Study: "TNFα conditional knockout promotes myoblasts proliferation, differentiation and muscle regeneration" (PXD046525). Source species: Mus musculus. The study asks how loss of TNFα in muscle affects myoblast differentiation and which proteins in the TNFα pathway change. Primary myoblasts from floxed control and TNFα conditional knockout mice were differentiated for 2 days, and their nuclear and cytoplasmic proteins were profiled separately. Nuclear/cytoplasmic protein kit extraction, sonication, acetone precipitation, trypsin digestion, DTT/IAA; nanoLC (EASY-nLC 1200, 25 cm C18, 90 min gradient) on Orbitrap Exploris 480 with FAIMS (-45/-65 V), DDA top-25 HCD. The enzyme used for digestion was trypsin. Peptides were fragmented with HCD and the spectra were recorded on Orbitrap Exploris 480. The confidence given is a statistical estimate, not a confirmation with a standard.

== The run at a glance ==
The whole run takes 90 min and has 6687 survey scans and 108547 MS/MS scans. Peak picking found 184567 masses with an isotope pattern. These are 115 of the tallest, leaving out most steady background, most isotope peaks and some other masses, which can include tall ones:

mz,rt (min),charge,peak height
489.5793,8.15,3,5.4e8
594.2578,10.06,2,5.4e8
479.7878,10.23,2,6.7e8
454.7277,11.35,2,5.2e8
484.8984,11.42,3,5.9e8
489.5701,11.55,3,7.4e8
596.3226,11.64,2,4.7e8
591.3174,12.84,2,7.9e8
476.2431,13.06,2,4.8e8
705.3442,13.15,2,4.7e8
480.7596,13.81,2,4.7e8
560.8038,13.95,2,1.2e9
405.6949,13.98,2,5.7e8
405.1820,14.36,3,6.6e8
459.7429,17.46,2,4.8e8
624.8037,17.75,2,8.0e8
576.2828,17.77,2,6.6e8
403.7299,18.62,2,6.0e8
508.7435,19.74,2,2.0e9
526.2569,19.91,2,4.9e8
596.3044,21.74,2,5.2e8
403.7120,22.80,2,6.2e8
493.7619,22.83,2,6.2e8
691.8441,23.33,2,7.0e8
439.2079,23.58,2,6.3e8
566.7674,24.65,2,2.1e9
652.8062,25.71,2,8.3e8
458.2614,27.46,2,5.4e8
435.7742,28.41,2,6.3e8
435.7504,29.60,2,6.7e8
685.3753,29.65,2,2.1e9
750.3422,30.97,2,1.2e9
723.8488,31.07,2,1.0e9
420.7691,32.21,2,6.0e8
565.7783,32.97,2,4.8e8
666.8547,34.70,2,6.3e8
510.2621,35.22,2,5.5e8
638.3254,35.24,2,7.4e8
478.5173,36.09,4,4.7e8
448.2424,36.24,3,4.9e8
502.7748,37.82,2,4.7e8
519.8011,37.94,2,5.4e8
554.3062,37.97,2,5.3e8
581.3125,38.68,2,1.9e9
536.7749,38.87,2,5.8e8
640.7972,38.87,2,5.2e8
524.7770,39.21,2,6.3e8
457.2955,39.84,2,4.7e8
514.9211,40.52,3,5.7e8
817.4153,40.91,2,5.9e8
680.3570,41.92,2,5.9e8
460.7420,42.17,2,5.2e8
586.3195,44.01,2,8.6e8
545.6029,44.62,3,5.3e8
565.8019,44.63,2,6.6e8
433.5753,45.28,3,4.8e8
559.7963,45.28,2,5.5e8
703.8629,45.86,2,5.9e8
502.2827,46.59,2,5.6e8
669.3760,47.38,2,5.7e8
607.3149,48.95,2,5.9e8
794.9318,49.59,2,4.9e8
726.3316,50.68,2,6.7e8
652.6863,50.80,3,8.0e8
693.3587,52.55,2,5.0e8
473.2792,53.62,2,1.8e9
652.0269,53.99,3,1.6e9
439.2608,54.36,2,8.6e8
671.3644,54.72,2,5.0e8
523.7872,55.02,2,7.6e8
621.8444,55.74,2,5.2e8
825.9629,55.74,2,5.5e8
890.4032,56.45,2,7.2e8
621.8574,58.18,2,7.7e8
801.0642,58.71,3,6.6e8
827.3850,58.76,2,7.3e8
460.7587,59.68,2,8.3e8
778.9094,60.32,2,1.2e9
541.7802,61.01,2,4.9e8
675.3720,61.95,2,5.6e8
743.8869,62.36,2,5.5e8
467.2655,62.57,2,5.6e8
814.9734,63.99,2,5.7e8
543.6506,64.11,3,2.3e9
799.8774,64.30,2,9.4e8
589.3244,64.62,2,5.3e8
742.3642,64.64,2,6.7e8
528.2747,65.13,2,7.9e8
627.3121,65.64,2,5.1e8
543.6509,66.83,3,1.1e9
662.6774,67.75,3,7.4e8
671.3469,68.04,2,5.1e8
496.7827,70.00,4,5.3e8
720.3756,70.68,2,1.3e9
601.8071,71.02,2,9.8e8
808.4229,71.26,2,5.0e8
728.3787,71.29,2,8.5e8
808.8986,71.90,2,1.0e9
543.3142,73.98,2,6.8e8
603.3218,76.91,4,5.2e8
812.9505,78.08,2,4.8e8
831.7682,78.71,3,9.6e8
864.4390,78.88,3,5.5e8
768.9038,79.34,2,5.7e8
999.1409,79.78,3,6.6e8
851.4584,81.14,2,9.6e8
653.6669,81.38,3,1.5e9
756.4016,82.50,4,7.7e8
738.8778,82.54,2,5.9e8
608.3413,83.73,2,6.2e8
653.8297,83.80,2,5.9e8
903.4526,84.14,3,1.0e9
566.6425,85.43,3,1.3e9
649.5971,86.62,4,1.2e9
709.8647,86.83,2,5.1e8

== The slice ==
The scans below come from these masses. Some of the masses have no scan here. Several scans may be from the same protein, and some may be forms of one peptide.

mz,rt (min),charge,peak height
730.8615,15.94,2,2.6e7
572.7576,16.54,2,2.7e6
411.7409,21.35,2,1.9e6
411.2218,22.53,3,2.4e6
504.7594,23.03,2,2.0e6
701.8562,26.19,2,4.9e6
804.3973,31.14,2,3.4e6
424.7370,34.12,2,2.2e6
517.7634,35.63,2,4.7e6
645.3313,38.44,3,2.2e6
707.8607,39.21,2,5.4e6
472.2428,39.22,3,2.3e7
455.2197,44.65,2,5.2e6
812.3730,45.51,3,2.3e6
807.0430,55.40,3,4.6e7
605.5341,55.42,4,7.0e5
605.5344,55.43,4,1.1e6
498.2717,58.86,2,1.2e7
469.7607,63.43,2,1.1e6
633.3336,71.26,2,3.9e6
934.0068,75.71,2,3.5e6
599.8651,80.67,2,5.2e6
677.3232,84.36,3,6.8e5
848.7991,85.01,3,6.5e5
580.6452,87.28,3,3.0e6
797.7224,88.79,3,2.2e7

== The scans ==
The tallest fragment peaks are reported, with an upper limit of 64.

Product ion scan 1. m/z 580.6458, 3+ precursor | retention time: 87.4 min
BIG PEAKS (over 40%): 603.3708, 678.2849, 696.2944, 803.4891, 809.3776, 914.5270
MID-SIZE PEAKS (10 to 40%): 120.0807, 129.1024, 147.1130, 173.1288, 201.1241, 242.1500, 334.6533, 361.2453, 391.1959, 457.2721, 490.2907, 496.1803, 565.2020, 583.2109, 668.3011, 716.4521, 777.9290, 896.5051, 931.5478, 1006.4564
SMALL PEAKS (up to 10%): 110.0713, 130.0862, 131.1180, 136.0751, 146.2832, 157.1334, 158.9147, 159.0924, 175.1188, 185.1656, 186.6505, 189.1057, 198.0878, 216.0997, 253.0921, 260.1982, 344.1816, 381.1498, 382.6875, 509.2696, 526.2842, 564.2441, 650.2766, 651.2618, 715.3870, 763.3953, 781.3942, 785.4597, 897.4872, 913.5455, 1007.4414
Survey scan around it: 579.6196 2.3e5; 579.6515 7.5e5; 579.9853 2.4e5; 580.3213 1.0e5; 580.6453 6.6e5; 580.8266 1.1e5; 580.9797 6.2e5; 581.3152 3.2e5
Candidate: NEHN[+0.9840]SILQSLLETLK
Reliability: 0.80
Close rivals: N[+0.9840]EHNSILQSLLETLK [0.15]
Protein: Kinesin light chain 1 (Klc1, O88447)
Marked peaks (best match): y1 (147.11); y2 (260.20); y3 (361.25); y4 (490.29); y5 (603.37); y6 (716.45); y7 (803.49); y8 (931.55); b3 (381.15); b4 (496.18); b5 (583.21); b6 (696.29); b7 (809.38); y1-H2O (129.10); y1-NH3 (130.09); y8-H2O (913.55); y8-NH3 (914.53); y8-H2O++ (457.27); b5-H2O (565.20); b6-H2O (678.28); b9-H2O (1006.46); b9-NH3 (1007.44); a2 (216.10); a6 (668.30); int(SI-CO) (173.13); int(SI) (201.12); int(LQ) (242.15); int(HN[+0.9840]) (253.09); int(LET) (344.18); Imm-H (110.07)

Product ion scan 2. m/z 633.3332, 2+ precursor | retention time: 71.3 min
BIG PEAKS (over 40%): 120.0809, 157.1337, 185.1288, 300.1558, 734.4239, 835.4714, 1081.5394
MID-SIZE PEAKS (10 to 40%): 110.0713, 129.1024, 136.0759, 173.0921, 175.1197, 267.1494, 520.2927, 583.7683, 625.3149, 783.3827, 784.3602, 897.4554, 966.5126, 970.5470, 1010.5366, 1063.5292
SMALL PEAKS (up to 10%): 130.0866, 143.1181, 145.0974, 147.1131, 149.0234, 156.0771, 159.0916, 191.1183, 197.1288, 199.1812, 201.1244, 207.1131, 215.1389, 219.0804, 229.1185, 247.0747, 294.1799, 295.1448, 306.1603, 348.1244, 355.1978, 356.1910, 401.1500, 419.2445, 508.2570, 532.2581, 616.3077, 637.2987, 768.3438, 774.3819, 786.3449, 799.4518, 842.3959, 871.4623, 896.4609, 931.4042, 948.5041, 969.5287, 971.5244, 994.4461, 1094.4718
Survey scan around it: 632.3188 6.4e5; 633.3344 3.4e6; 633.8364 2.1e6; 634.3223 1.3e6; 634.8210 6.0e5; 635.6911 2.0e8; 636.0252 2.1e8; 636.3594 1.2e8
Candidate: ALDMTTLTIMR
Reliability: 0.99
Protein: 26S proteasome regulatory subunit 10B (Psmc6, P62334)
Marked peaks: y1 (175.12); y2 (306.16); y3 (419.24); y4 (520.29); y6 (734.42); y7 (835.47); y8 (966.51); y9 (1081.54); b2 (185.13); b3 (300.16); y8-H2O (948.50); y9-H2O (1063.53); a2 (157.13); int(TL-H2O) (197.13); int(LD-CO) (201.12); int(TL) (215.14); int(DM-CO) (219.08); int(LD) (229.12); int(DM) (247.07); int(DMT) (348.12)

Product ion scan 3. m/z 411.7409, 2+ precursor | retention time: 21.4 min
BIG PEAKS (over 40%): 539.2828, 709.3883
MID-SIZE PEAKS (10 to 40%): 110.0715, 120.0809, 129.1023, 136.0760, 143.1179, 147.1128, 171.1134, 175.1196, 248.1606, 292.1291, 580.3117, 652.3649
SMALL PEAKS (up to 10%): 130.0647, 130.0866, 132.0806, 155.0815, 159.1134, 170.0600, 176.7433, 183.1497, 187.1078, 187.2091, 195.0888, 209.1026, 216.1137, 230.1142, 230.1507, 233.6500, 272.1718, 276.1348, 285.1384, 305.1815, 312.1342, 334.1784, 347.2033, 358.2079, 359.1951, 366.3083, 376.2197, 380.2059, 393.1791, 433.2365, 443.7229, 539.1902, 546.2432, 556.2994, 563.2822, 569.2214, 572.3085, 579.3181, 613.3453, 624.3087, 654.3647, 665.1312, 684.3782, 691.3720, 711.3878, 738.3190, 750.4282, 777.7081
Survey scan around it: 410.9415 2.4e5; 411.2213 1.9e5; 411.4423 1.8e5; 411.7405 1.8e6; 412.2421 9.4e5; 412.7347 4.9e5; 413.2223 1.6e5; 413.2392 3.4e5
Candidate: LGIYQTK
Reliability: 0.99
Protein: Kinesin light chain 1 (Klc1, O88447)
Marked peaks: y1 (147.11); y2 (248.16); y3 (376.22); y4 (539.28); y5 (652.36); y6 (709.39); b2 (171.11); y1-H2O (129.10); y1-NH3 (130.09); y2-H2O (230.15); y3-H2O (358.21); y3-NH3 (359.20); y6-H2O (691.37); a2 (143.12); int(QT) (230.11); int(YQ) (292.13); int(GIY) (334.18); int(YQT) (393.18); Imm-Y (136.08)

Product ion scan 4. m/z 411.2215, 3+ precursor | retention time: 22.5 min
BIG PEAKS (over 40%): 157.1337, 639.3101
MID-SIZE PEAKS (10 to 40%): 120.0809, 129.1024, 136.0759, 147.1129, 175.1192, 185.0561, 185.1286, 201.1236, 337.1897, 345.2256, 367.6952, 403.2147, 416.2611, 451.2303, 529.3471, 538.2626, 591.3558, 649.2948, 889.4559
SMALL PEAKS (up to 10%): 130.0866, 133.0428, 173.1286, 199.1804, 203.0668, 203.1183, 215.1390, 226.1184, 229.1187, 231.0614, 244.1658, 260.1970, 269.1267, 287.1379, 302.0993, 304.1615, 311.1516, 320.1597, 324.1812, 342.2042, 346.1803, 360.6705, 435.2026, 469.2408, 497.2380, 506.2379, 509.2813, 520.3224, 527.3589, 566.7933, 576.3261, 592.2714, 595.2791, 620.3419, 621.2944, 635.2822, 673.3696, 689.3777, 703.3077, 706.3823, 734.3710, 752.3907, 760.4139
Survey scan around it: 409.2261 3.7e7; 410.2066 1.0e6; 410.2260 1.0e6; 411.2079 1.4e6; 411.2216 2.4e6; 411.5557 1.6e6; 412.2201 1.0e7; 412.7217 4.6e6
Candidate: VDKEAC[+57.0215]LAGLR
Reliability: 0.99
Protein: Geranylgeranyl transferase type-1 subunit beta (Pggt1b, Q8BUY9)
Marked peaks: y1 (175.12); y3 (345.23); y4 (416.26); y5 (529.35); y6 (689.38); y7 (760.41); y8 (889.46); y9++ (509.28); y10++ (566.79); b6 (703.31); Imm-C(cam) (133.04)
Likely interfering peptide: ALTSFER [z=2] - b2 (185.13); y2 (304.16); y3 (451.23); y4 (538.26); y5 (639.31); y6 (752.39)

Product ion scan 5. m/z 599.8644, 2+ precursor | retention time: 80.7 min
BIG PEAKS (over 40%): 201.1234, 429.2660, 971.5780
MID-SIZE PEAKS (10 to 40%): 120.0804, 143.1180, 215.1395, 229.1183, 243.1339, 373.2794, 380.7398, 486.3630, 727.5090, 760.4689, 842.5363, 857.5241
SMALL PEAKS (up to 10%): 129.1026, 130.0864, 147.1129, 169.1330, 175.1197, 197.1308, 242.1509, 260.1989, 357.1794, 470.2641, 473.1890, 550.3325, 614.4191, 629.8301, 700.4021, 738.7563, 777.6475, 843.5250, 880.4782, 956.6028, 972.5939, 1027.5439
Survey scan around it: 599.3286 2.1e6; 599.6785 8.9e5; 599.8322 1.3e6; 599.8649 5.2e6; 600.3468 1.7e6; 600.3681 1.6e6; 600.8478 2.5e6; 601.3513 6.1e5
Candidate: LEHFVSILLK
Reliability: 0.65
Close rivals: another sequence or form [0.35]
Protein: Volume-regulated anion channel subunit LRRC8A (Lrrc8a, Q80WG5), if the peptide is right
Marked peaks: y1 (147.11); y2 (260.20); y3 (373.28); y4 (486.36); y8 (956.60); b2 (243.13); b6++ (357.18); b8++ (470.26); y1-H2O (129.10); y1-NH3 (130.09); a2 (215.14); Imm-F (120.08)

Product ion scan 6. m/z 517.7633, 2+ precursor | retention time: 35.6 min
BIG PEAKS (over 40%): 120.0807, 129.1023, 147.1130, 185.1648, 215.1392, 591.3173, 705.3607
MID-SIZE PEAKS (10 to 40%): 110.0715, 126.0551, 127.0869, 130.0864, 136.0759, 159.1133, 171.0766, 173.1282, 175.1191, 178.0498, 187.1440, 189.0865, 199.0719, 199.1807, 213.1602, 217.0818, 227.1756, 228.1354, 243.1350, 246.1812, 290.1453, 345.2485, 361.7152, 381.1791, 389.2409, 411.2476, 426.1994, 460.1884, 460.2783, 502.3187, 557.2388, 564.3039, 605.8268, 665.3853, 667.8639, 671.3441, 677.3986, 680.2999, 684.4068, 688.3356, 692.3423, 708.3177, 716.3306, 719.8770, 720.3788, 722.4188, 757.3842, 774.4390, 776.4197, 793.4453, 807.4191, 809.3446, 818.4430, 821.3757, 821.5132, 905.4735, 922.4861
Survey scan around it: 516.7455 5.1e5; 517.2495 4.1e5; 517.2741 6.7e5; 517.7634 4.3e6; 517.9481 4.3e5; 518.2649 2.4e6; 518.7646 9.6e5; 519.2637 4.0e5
Candidate: ESLNMDVVK
Reliability: 0.99
Protein: Kinesin light chain 1 (Klc1, O88447)
Marked peaks: y1 (147.11); y2 (246.18); y3 (345.25); y4 (460.28); y5 (591.32); y6 (705.36); y7 (818.44); y8 (905.47); b2 (217.08); y1-H2O (129.10); y1-NH3 (130.09); y6-NH3 (688.34); b2-H2O (199.07); b4-H2O (426.20); b5-H2O (557.24); a2 (189.09); int(NMDV) (460.19)

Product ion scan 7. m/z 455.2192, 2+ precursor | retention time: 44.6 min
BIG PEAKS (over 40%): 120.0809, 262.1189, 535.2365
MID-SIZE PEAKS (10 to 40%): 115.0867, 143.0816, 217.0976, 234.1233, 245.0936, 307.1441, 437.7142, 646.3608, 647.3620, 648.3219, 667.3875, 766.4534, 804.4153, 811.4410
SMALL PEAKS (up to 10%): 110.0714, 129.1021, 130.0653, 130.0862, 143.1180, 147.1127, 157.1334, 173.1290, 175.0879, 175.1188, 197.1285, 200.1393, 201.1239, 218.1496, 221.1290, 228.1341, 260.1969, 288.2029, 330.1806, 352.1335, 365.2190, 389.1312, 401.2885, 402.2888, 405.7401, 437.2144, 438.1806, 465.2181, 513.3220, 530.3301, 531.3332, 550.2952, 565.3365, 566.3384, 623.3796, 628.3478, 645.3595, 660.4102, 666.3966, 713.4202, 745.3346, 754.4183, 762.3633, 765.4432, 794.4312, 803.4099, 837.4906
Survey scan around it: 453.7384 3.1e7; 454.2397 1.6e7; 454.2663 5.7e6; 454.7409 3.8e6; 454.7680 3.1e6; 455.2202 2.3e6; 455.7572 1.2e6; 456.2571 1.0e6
Candidate: FNLPMC[+57.0215]K
Reliability: 0.99
Protein: Succinyl-CoA:3-ketoacid coenzyme A transferase 1, mitochondrial (Oxct1, Q9D0K2)
Marked peaks: y1 (147.11); y2 (307.14); y3 (438.18); y4 (535.24); y5 (648.32); y6 (762.36); b2 (262.12); y1-H2O (129.10); y1-NH3 (130.09); y6-NH3 (745.33); b2-NH3 (245.09); a2 (234.12); int(NL-CO) (200.14); int(NL) (228.13); int(PMC[+57.0215]) (389.13); Imm-F (120.08)

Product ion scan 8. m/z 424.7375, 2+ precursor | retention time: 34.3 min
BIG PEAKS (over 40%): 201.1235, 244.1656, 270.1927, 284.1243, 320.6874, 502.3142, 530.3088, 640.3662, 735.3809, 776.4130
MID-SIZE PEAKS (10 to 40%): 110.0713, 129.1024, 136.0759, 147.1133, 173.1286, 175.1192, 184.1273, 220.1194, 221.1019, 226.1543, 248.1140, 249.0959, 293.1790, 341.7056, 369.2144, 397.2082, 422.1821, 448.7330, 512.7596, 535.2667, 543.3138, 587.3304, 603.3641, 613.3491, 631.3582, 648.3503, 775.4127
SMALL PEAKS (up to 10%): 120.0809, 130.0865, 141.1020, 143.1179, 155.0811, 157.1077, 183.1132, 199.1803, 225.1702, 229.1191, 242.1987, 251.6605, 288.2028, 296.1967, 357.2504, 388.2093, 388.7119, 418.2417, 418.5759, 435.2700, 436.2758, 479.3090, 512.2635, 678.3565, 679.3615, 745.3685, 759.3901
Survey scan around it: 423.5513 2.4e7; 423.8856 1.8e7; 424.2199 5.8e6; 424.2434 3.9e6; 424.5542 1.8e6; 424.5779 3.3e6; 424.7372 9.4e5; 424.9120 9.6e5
Candidate: LSLLSC[+57.0215]R
Reliability: 0.70
Close rivals: LSILC[+57.0215]SR [0.15]; another sequence or form [0.15]
Marked peaks (best match): y1 (175.12); y3 (422.18); y4 (535.27); y5 (648.35); y6 (735.38); b2 (201.12); y1-H2O (157.11); b2-H2O (183.11); b3-H2O (296.20); a2 (173.13)

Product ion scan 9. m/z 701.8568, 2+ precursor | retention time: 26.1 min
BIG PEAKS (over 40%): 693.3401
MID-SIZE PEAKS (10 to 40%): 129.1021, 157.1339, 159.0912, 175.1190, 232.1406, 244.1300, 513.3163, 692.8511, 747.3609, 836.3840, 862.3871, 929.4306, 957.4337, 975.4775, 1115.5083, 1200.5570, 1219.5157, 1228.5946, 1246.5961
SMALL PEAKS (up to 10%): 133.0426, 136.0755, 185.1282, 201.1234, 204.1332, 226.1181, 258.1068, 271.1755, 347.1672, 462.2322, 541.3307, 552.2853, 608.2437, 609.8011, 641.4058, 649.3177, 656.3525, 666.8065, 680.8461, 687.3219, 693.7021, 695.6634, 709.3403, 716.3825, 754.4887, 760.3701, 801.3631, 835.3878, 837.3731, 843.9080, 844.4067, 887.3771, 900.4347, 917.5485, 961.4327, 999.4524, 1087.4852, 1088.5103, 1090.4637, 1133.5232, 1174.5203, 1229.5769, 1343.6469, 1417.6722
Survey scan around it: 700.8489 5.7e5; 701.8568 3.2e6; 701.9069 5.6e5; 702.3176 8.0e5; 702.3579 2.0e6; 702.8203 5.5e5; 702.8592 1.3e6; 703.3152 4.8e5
Candidate: RLC[+57.0215]QENQWLR
Reliability: 0.99
Protein: Kinesin light chain 1 (Klc1, O88447) (or a close relative)
Marked peaks: y1 (175.12); y5 (716.38); y8 (1133.52); y9 (1246.60); b5 (687.32); b6 (801.36); b7 (929.43); b8 (1115.51); b9 (1228.59); y2-NH3 (271.18); y9-NH3 (1229.58); precursor-H2O++ (692.85); precursor-NH3++ (693.34); Imm-C(cam) (133.04); Imm-W (159.09)
Likely interfering peptide: KEDLYLKPIQR [z=2] - y4 (513.32); y5 (641.41); b5 (649.32); y6 (754.49)

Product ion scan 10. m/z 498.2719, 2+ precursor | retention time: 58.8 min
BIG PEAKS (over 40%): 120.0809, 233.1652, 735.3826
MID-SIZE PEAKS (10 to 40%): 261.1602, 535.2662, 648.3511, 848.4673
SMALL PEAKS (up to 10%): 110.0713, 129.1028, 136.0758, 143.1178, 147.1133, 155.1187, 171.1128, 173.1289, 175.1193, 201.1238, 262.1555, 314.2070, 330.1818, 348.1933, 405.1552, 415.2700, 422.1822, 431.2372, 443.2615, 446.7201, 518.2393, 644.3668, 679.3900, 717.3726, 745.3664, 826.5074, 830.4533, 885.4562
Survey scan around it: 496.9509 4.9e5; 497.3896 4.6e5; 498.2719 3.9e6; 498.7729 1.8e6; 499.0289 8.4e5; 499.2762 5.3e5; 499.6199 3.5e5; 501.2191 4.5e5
Candidate: FLSILC[+57.0215]SR
Reliability: 0.99
Protein: Annexin A4 (Anxa4, P97429)
Marked peaks: y1 (175.12); y3 (422.18); y4 (535.27); y5 (648.35); y6 (735.38); y7 (848.47); b2 (261.16); b3 (348.19); y3-NH3 (405.16); y4-NH3 (518.24); y6-H2O (717.37); y7-H2O (830.45); b3-H2O (330.18); b4-H2O (443.26); a2 (233.17); int(LS-CO) (173.13); int(LS) (201.12); int(LSI) (314.21); Imm-F (120.08)

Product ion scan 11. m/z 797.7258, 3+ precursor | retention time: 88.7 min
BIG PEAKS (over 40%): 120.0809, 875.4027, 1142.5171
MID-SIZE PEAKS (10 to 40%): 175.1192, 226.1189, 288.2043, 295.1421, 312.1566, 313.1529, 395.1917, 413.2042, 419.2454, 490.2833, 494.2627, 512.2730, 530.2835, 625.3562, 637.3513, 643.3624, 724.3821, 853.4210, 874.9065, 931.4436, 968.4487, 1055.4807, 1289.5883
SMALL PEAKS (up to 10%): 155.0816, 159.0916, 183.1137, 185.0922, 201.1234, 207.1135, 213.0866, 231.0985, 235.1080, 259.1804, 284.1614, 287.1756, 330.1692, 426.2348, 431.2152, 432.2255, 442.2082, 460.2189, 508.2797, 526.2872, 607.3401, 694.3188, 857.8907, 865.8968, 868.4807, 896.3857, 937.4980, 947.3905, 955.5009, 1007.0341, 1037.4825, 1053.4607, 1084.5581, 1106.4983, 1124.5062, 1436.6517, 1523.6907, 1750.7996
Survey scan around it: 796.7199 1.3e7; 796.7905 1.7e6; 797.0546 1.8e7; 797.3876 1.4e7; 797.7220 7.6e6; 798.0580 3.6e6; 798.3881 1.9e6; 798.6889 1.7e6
Candidate: ETVTVLPGASFFSSDESFAMIR
Reliability: 0.99
Protein: Succinyl-CoA:3-ketoacid coenzyme A transferase 1, mitochondrial (Oxct1, Q9D0K2)
Marked peaks: y1 (175.12); y2 (288.20); y3 (419.25); y4 (490.28); y5 (637.35); y6 (724.38); y7 (853.42); y8 (968.45); y9 (1055.48); y10 (1142.52); y11 (1289.59); y12 (1436.65); y13 (1523.69); y16++ (874.91); y17++ (931.44); b2 (231.10); b3 (330.17); b4 (431.22); b5 (530.28); b6 (643.36); b9 (868.48); y9-H2O (1037.48); y10-H2O (1124.51); y16-H2O++ (865.90); b2-H2O (213.09); b3-H2O (312.16); b4-H2O (413.20); b5-H2O (512.27); b6-H2O (625.36); b10-H2O (937.50); b11-H2O (1084.56); int(PG) (155.08); int(TV-H2O) (183.11); int(TV) (201.12); int(SF-CO) (207.11); int(PGA) (226.12); int(SF) (235.11); int(PGAS) (313.15); int(PGASF) (460.22); Imm-F (120.08); y16++ iso1 (875.40)

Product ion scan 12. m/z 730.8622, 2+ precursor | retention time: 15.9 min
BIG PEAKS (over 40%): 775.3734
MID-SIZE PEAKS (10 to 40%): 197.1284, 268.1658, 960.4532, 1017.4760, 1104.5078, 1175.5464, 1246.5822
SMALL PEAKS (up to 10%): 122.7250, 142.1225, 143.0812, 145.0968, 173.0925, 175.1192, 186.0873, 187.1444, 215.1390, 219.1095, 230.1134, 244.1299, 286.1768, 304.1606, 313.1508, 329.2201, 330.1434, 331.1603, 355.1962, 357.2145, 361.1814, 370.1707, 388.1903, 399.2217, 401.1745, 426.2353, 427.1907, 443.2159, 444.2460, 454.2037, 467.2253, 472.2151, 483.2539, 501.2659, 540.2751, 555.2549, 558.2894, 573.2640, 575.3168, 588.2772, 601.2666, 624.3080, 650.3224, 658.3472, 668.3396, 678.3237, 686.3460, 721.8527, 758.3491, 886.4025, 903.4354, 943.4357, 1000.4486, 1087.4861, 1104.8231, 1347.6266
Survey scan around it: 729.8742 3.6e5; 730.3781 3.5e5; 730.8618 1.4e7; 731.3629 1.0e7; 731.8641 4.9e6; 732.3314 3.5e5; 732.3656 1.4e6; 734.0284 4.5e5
Candidate: ITAASGGQPPNYER
Reliability: 0.99
Protein: Interferon-induced transmembrane protein 3 (Ifitm3, Q9CQW9)
Marked peaks: y1 (175.12); y2 (304.16); y3 (467.23); y5 (678.32); y6 (775.37); y7 (903.44); y8 (960.45); y9 (1017.48); y10 (1104.51); y11 (1175.55); y11++ (588.28); y12 (1246.58); y13 (1347.63); b2 (215.14); b3 (286.18); b4 (357.21); b5 (444.25); b6 (501.27); b7 (558.29); b8 (686.35); y6-NH3 (758.35); y7-NH3 (886.40); y7-H2O++ (443.22); y8-NH3 (943.44); y8-NH3++ (472.22); y9-NH3 (1000.45); y10-NH3 (1087.49); b2-H2O (197.13); b3-H2O (268.17); b5-H2O (426.24); b6-H2O (483.25); b7-H2O (540.28); b8-H2O (668.34); a2 (187.14); a4 (329.22); precursor-H2O++ (721.85); int(AA) (143.08); int(TA-CO) (145.10); int(TA) (173.09); int(GQ) (186.09); int(AAS) (230.11); int(TAA) (244.13); int(SGGQ) (330.14); int(TAAS) (331.16); int(PPNYE) (601.27)

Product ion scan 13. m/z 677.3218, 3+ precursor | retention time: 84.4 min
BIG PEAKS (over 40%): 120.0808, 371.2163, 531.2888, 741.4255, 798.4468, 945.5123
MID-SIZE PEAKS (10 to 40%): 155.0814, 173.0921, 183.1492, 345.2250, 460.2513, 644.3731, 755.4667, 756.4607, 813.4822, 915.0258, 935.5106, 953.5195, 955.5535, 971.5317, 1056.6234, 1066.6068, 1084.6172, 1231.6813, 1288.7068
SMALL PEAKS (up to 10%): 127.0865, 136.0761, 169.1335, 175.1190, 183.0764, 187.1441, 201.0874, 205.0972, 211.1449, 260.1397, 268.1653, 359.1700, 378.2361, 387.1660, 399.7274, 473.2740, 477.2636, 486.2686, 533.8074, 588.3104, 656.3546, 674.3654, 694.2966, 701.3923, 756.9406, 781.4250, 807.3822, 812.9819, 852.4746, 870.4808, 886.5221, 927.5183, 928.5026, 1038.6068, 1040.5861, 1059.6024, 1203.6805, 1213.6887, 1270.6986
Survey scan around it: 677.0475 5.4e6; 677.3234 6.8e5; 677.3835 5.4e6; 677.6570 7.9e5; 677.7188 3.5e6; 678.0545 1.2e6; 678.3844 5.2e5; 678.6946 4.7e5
Candidate: DHQPCIIFMDEIDAIGGR
Reliability: 0.75
Close rivals: another sequence or form [0.25]
Protein: 26S proteasome regulatory subunit 10B (Psmc6, P62334), if the peptide is right
Marked peaks: y1 (175.12); y6 (588.31); y7 (701.39); b6 (694.30); b7 (807.38); Imm-F (120.08)

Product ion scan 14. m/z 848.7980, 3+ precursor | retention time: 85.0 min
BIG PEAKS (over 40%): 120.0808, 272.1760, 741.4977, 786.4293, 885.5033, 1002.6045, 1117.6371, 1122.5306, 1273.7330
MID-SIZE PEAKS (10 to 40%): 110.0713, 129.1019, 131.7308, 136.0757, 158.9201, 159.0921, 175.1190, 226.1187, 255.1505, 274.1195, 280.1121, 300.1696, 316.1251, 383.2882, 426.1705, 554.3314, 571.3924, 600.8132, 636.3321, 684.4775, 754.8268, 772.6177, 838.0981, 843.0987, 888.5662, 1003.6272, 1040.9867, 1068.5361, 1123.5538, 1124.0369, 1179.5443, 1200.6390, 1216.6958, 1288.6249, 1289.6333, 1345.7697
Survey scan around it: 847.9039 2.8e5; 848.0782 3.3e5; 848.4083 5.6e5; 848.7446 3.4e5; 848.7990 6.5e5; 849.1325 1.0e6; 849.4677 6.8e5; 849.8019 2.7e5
Candidate: TGVKDLTAVSNNAGVDNFGLGLLLR
Reliability: 0.99
Protein: Succinyl-CoA:3-ketoacid coenzyme A transferase 1, mitochondrial (Oxct1, Q9D0K2)
Marked peaks: y1 (175.12); y5 (571.39); y6 (684.48); y7 (741.50); y8 (888.57); y9 (1002.60); y10 (1117.64); y11 (1216.70); y12 (1273.73); b8 (786.43); b9 (885.50); b12++ (600.81); b13++ (636.33); int(SNN) (316.13); Imm-F (120.08)

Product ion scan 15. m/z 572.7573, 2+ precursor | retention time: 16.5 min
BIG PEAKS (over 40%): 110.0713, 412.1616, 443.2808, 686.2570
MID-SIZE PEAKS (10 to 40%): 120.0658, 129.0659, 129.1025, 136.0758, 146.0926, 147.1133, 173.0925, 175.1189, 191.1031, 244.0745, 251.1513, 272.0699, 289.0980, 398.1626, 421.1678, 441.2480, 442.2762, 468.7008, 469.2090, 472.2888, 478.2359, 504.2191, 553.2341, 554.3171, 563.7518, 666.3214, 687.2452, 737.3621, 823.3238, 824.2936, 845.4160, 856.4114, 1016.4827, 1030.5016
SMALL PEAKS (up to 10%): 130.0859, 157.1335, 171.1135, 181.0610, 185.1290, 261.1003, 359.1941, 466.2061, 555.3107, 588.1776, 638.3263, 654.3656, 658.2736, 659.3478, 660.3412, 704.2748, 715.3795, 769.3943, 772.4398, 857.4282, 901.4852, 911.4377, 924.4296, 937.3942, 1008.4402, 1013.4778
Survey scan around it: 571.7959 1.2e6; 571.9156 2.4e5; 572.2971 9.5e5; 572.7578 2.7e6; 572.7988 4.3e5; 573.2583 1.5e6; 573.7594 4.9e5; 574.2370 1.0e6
Candidate: QC[+57.0215]SDNVHIAT
Reliability: 0.99
Protein: Geranylgeranyl transferase type-1 subunit beta (Pggt1b, Q8BUY9)
Marked peaks: y1 (120.07); y2 (191.10); y4 (441.25); y6 (654.37); y7 (769.39); y8 (856.41); b2 (289.10); b6 (704.27); b7++ (421.17); y2-H2O (173.09); b2-NH3 (272.07); b5-NH3 (588.18); b6-H2O (686.26); b6-NH3 (687.25); b7-H2O (823.32); b7-NH3 (824.29); b7-H2O++ (412.16); b8-NH3 (937.39); b8-H2O++ (468.70); b9-NH3 (1008.44); b9-H2O++ (504.22); a2 (261.10); precursor-H2O++ (563.75); int(IA-CO) (157.13); int(IA) (185.13); int(HI) (251.15); int(DNVH) (466.21); Imm-H (110.07)

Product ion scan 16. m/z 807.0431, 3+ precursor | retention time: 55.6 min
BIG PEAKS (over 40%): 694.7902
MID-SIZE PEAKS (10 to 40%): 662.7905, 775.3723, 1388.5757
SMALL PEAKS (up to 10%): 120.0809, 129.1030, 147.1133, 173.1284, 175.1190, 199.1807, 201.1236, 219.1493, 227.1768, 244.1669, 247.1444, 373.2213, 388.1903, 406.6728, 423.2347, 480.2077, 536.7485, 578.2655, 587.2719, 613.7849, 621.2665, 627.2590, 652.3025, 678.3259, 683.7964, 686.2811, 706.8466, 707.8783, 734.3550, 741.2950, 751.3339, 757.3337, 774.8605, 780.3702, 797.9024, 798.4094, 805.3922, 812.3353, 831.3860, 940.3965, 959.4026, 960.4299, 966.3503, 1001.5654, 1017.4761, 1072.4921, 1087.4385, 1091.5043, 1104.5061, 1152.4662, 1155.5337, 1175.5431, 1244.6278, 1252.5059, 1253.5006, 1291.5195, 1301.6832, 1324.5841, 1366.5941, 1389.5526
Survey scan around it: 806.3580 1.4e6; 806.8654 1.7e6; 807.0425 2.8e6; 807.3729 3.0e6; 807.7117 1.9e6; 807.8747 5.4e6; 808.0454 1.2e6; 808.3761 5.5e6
Against scan 12, the neutral mass is about 958.40 Da heavier. Recurring here: that scan's y1, y5, y6, y9, y10 and y11.
Candidate: [+42.0106]-MNHTSQAFITAASGGQPPNYER
Reliability: 0.99
Protein: Interferon-induced transmembrane protein 3 (Ifitm3, Q9CQW9)
Marked peaks: y1 (175.12); y5 (678.33); y6 (775.37); y6++ (388.19); y9 (1017.48); y10 (1104.51); y11 (1175.54); b6 (741.30); b7 (812.34); b7++ (406.67); b8 (959.40); b8++ (480.21); b9 (1072.49); b9++ (536.75); b10++ (587.27); b10-H2O (1155.53); b10-H2O++ (578.27); b11-H2O++ (613.78); Imm-F (120.08)
Likely interfering peptide: IIPGFM[+15.9949]C[+57.0215]QGGDFTR [z=2] - b2 (227.18); y3 (423.23); y6 (652.30); y8 (940.40); y11 (1291.52); y12 (1388.58)

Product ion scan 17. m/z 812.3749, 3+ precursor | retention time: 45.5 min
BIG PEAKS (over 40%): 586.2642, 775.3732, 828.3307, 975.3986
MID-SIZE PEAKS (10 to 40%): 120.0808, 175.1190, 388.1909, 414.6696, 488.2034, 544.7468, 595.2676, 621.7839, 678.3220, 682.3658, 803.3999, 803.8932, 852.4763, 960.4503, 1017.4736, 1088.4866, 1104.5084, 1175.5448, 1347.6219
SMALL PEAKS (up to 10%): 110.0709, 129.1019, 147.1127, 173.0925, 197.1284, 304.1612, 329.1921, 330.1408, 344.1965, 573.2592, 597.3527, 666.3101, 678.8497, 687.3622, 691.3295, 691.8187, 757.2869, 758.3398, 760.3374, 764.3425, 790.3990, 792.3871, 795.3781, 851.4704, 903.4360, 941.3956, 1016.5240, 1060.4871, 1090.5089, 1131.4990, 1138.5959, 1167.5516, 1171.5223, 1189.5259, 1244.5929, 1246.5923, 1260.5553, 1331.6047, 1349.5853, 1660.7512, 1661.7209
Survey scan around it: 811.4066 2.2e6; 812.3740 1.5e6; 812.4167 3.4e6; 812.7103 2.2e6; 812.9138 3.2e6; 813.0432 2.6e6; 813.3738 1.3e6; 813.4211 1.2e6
Relative to scan 16, the neutral mass is about 16.00 Da heavier. Recurring here: scan 16's y1, y5, y6, y6++, y9, y10 and y11. Moved by the same mass, divided by the ion's charge: that scan's b6 to 757.29, b7 to 828.33, b7++ to 414.67, b8 to 975.40, b8++ to 488.20.
Candidate: [+42.0106]-M[+15.9949]NHTSQAFITAASGGQPPNYER
Reliability: 0.99
Protein: Interferon-induced transmembrane protein 3 (Ifitm3, Q9CQW9)
Marked peaks: y1 (175.12); y2 (304.16); y5 (678.32); y6 (775.37); y6++ (388.19); y7 (903.44); y8 (960.45); y9 (1017.47); y10 (1104.51); y11 (1175.54); y12 (1246.59); y13 (1347.62); b6 (757.29); b7 (828.33); b7++ (414.67); b8 (975.40); b8++ (488.20); b9 (1088.49); b9++ (544.75); b10 (1189.53); b10++ (595.27); b11 (1260.56); b12 (1331.60); b12++ (666.31); b16 (1660.75); y6-NH3 (758.34); b10-H2O (1171.52); b10-H2O++ (586.26); b11-H2O++ (621.78); a9 (1060.49); int(TA) (173.09); int(SGGQ) (330.14); Imm-H (110.07); Imm-F (120.08)

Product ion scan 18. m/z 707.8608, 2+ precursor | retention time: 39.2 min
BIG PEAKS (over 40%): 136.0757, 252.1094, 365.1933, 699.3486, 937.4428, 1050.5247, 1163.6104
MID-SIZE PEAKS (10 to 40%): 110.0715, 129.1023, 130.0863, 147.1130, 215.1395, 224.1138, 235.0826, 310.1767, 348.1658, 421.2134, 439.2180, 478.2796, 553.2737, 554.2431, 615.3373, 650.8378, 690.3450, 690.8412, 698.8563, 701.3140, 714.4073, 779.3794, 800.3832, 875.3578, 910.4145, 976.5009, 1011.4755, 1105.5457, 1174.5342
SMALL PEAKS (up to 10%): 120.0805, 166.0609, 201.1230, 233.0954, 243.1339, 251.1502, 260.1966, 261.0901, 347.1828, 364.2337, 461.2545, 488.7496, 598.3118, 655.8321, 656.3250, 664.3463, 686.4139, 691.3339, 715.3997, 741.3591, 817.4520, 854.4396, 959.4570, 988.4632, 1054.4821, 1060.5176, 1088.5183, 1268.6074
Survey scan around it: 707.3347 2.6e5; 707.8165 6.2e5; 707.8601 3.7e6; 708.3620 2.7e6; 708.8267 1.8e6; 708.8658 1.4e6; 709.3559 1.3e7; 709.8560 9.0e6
Candidate: NHLLHVFDEYK
Reliability: 0.99
Protein: Annexin A4 (Anxa4, P97429)
Marked peaks: y1 (147.11); y2 (310.18); y3 (439.22); y4 (554.24); y5 (701.31); y6 (800.38); y7 (937.44); y8 (1050.52); y9 (1163.61); y10++ (650.84); b2 (252.11); b3 (365.19); b4 (478.28); b5 (615.34); b6 (714.41); b8 (976.50); b8++ (488.75); b9 (1105.55); b9++ (553.27); b10 (1268.61); y1-H2O (129.10); y1-NH3 (130.09); b2-NH3 (235.08); b3-H2O (347.18); b3-NH3 (348.17); b4-NH3 (461.25); b5-NH3 (598.31); b9-NH3 (1088.52); a2 (224.11); a6 (686.41); precursor-H2O++ (698.86); precursor-NH3++ (699.35); int(HL) (251.15); int(HLL) (364.23); Imm-H (110.07); Imm-F (120.08); Imm-Y (136.08)

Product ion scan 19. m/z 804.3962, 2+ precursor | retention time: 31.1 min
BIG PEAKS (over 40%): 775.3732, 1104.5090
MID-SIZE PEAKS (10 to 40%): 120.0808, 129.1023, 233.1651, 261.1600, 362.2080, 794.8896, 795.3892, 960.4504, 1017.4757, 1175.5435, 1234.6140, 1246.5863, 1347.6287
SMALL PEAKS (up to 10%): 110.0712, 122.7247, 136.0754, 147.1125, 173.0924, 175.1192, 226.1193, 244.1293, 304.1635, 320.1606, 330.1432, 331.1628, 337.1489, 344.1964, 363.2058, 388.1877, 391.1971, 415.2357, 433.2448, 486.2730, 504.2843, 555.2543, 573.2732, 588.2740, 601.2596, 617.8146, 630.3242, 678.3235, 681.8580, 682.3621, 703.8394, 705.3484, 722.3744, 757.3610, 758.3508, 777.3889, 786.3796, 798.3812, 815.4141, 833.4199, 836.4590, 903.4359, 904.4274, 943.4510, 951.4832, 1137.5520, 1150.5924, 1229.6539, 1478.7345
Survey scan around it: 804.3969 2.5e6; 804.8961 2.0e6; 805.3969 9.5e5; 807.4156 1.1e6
Against scan 12, the neutral mass is about 147.07 Da heavier. The peaks in common include that scan's y7, y8, y9, y10, y11, y11++, y12 and y13. Shifted by that mass: scan 12's b2 to 362.21 (b3 here), b3 to 433.24 (b4 here), b4 to 504.28 (b5 here), b7 to 705.35 (b8 here), b8 to 833.42 (b9 here).
Candidate: FITAASGGQPPNYER
Reliability: 0.99
Protein: Interferon-induced transmembrane protein 3 (Ifitm3, Q9CQW9)
Marked peaks: y1 (175.12); y2 (304.16); y5 (678.32); y6 (775.37); y7 (903.44); y8 (960.45); y9 (1017.48); y10 (1104.51); y11 (1175.54); y11++ (588.27); y12 (1246.59); y13 (1347.63); b2 (261.16); b3 (362.21); b4 (433.24); b5 (504.28); b8 (705.35); b9 (833.42); y6-H2O (757.36); y6-NH3 (758.35); b3-H2O (344.20); b4-H2O (415.24); b5-H2O (486.27); b7-H2O (630.32); b9-H2O (815.41); a2 (233.17); precursor-H2O++ (795.39); int(TA) (173.09); int(QP) (226.12); int(TAA) (244.13); int(SGGQ) (330.14); int(TAAS) (331.16); int(PPNYE) (601.26); Imm-F (120.08); Imm-Y (136.08)

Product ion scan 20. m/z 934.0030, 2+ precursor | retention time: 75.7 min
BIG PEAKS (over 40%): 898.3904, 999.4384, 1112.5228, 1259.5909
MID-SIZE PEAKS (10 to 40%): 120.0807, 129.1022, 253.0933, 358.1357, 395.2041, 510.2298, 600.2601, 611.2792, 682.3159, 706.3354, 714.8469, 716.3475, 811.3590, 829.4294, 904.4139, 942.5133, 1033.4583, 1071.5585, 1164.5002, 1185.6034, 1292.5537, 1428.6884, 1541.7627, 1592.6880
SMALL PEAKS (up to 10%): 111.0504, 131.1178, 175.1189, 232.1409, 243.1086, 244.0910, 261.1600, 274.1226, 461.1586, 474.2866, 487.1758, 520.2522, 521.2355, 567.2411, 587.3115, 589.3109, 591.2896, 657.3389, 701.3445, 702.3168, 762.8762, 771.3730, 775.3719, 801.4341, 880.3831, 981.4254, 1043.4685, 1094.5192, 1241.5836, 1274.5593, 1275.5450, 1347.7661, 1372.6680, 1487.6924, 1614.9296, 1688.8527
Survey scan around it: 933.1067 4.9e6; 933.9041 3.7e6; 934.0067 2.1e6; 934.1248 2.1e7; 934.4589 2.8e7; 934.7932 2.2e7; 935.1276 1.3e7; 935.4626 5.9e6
Candidate: DHPAVAATLNNLAVLYGK
Reliability: 0.60
Close rivals: another sequence or form [0.40]
Protein: Kinesin light chain 1 (Klc1, O88447) (or a close relative), if the peptide is right
Marked peaks: y13 (1347.77); y16 (1614.93); b2 (253.09); b5 (520.25); b6 (591.29); y1-H2O (129.10)
Likely interfering peptide: KLSEEEILENQDLFLTSEATDYGR [z=3] - y1 (175.12); y2 (232.14); y3 (395.20); y4 (510.23); y5 (611.28); y6 (682.32); b6 (716.35); y7 (811.36); b7 (829.43); y8 (898.39); b8 (942.51); y9 (999.44); b9 (1071.56); y10 (1112.52); b10 (1185.60); y11 (1259.59); y12 (1372.67); b12 (1428.69); b13 (1541.76)

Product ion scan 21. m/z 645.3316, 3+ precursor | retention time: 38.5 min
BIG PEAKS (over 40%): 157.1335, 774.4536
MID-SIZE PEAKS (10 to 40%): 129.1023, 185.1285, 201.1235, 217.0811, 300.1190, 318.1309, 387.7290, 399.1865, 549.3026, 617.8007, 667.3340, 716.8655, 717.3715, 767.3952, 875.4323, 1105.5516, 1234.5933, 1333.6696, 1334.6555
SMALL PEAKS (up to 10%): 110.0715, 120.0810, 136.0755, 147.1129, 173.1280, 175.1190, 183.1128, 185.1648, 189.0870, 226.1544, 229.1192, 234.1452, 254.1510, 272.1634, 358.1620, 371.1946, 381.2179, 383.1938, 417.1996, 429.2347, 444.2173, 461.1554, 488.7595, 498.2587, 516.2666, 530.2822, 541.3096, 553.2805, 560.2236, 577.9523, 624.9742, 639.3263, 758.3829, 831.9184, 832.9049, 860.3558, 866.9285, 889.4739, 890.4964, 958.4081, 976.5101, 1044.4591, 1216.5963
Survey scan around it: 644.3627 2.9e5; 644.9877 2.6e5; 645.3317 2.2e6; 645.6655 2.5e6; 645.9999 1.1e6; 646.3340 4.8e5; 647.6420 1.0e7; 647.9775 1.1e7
Candidate: ALSETVVEESDPKPAFSK
Reliability: 0.99
Protein: Volume-regulated anion channel subunit LRRC8A (Lrrc8a, Q80WG5)
Marked peaks: y1 (147.11); y2 (234.15); y3 (381.22); y5 (549.30); y7 (774.45); y7++ (387.73); y8 (889.47); y9 (976.51); y9++ (488.76); y10 (1105.55); y10++ (553.28); y11 (1234.59); y11++ (617.80); y12 (1333.67); y12++ (667.33); y13++ (716.87); y14++ (767.40); y15++ (831.92); y16++ (875.43); b2 (185.13); b3 (272.16); y1-H2O (129.10); y11-H2O (1216.60); y14-H2O++ (758.38); y16-NH3++ (866.93); b3-H2O (254.15); b4-H2O (383.19); a2 (157.13); precursor-H2O+++ (639.33); int(LS-CO) (173.13); int(LS-H2O) (183.11); int(SE-CO) (189.09); int(LS) (201.12); int(SE) (217.08); int(PK) (226.15); int(VE) (229.12); int(SDP) (300.12); int(SET) (318.13); int(VEE) (358.16); int(SETV) (417.20); int(ETVV) (429.23); int(EESD) (461.16); int(PKPAF) (541.31); Imm-F (120.08); y13++ iso1 (717.37)

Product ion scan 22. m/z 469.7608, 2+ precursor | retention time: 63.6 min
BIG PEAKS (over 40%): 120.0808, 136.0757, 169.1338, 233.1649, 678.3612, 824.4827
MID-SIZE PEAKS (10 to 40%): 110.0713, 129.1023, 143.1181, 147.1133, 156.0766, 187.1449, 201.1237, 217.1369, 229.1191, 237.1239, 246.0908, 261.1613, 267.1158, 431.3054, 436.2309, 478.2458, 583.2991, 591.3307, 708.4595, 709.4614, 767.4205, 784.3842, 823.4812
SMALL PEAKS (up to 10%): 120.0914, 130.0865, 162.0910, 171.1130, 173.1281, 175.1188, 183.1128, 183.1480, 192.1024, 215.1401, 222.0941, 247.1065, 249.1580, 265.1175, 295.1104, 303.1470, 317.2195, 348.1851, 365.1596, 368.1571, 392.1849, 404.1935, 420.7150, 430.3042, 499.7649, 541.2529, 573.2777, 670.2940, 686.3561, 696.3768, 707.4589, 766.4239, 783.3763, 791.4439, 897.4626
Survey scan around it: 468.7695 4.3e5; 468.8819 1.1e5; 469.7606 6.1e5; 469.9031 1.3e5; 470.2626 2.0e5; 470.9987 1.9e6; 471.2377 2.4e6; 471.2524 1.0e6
Relative to scan 10, this peptide measures about 57.02 Da lighter. Shared peaks include that scan's b2 and y1. Moved by the same mass: that scan's y3 to 365.16, y4 to 478.25, y5 to 591.33, y6 to 678.36, y7 to 791.44.
Candidate: FLSILCSR
Reliability: 0.99
Protein: Annexin A4 (Anxa4, P97429)
Marked peaks: y1 (175.12); y3 (365.16); y4 (478.25); y5 (591.33); y6 (678.36); y7 (791.44); b2 (261.16); a2 (233.16); Imm-F (120.08)

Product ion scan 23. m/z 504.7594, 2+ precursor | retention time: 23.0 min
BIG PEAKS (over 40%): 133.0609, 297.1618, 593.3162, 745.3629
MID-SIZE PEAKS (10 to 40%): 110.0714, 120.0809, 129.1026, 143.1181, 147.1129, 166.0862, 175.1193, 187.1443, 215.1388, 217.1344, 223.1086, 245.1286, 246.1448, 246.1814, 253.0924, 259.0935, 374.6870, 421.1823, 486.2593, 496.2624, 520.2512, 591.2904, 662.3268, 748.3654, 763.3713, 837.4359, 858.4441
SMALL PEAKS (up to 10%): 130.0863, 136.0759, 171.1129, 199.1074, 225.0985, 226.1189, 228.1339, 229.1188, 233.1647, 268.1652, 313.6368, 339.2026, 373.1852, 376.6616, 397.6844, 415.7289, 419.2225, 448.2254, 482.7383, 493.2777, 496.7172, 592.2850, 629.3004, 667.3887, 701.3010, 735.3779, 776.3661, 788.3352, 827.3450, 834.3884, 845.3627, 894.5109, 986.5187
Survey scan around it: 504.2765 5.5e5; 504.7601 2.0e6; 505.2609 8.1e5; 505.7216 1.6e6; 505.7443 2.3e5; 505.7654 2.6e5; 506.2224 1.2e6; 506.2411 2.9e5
Candidate: DHPAVAATLN
Reliability: 0.99
Protein: Kinesin light chain 1 (Klc1, O88447) (or a close relative)
Marked peaks: y1 (133.06); y2 (246.14); b2 (253.09); b4 (421.18); b5 (520.25); b6 (591.29); b7 (662.33); b8 (763.37); y2-H2O (228.13); y2-NH3 (229.12); b8-H2O (745.36); b8-H2O++ (373.19); b9-H2O (858.44); a2 (225.10); a8 (735.38); int(PAV) (268.17); int(PAVA) (339.20); Imm-H (110.07)

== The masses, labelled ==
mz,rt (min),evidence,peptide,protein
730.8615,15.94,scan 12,ITAASGGQPPNYER,Ifitm3
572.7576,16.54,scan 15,QC[+57.0215]SDNVHIAT,Pggt1b
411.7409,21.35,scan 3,LGIYQTK,Klc1
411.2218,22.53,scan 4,VDKEAC[+57.0215]LAGLR,Pggt1b
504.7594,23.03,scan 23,DHPAVAATLN,Klc1 (or a close relative)
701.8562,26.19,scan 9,RLC[+57.0215]QENQWLR,Klc1 (or a close relative)
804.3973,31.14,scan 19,FITAASGGQPPNYER,Ifitm3
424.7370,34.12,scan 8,LSLLSC[+57.0215]R (uncertain),-
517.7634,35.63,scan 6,ESLNMDVVK,Klc1
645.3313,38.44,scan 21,ALSETVVEESDPKPAFSK,Lrrc8a
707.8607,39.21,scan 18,NHLLHVFDEYK,Anxa4
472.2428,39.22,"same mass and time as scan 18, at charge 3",NHLLHVFDEYK,Anxa4
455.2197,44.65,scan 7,FNLPMC[+57.0215]K,Oxct1
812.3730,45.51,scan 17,[+42.0106]-M[+15.9949]NHTSQAFITAASGGQPPNYER,Ifitm3
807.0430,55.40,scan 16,[+42.0106]-MNHTSQAFITAASGGQPPNYER,Ifitm3
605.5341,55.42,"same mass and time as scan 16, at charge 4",[+42.0106]-MNHTSQAFITAASGGQPPNYER,Ifitm3
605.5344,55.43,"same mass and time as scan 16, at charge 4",[+42.0106]-MNHTSQAFITAASGGQPPNYER,Ifitm3
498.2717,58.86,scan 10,FLSILC[+57.0215]SR,Anxa4
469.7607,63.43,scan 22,FLSILCSR,Anxa4
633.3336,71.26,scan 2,ALDMTTLTIMR,Psmc6
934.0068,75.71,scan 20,DHPAVAATLNNLAVLYGK (uncertain),"Klc1 (or a close relative), if the peptide is right"
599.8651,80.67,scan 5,LEHFVSILLK (uncertain),"Lrrc8a, if the peptide is right"
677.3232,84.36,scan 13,DHQPCIIFMDEIDAIGGR (uncertain),"Psmc6, if the peptide is right"
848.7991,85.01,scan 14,TGVKDLTAVSNNAGVDNFGLGLLLR,Oxct1
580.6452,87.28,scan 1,NEHN[+0.9840]SILQSLLETLK (site uncertain),Klc1
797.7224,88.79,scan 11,ETVTVLPGASFFSSDESFAMIR,Oxct1

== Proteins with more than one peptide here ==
- Scans 1, 3, 6, 9 and 23: 5 peptides of Kinesin light chain 1 (Klc1, O88447). These scans cover residues 40-54, 112-121, 290-299, 364-370 and 522-530 of its 541 residues. 2 of the peptides could also come from a close relative. Scan 20 may belong here too.
- Scans 4 and 15: 2 peptides of Geranylgeranyl transferase type-1 subunit beta (Pggt1b, Q8BUY9). These scans cover residues 142-152 and 368-377 of its 377 residues.
- Scans 7, 11 and 14: 3 peptides of Succinyl-CoA:3-ketoacid coenzyme A transferase 1, mitochondrial (Oxct1, Q9D0K2). These scans cover residues 80-104, 230-236 and 369-390 of its 520 residues.
- Scans 10, 18 and 22: 2 peptides of Annexin A4 (Anxa4, P97429). These scans cover residues 193-200 and 203-213 of its 319 residues.
- Scans 12, 16, 17 and 19: 3 peptides of Interferon-induced transmembrane protein 3 (Ifitm3, Q9CQW9). These scans cover residues 1-22 of its 137 residues.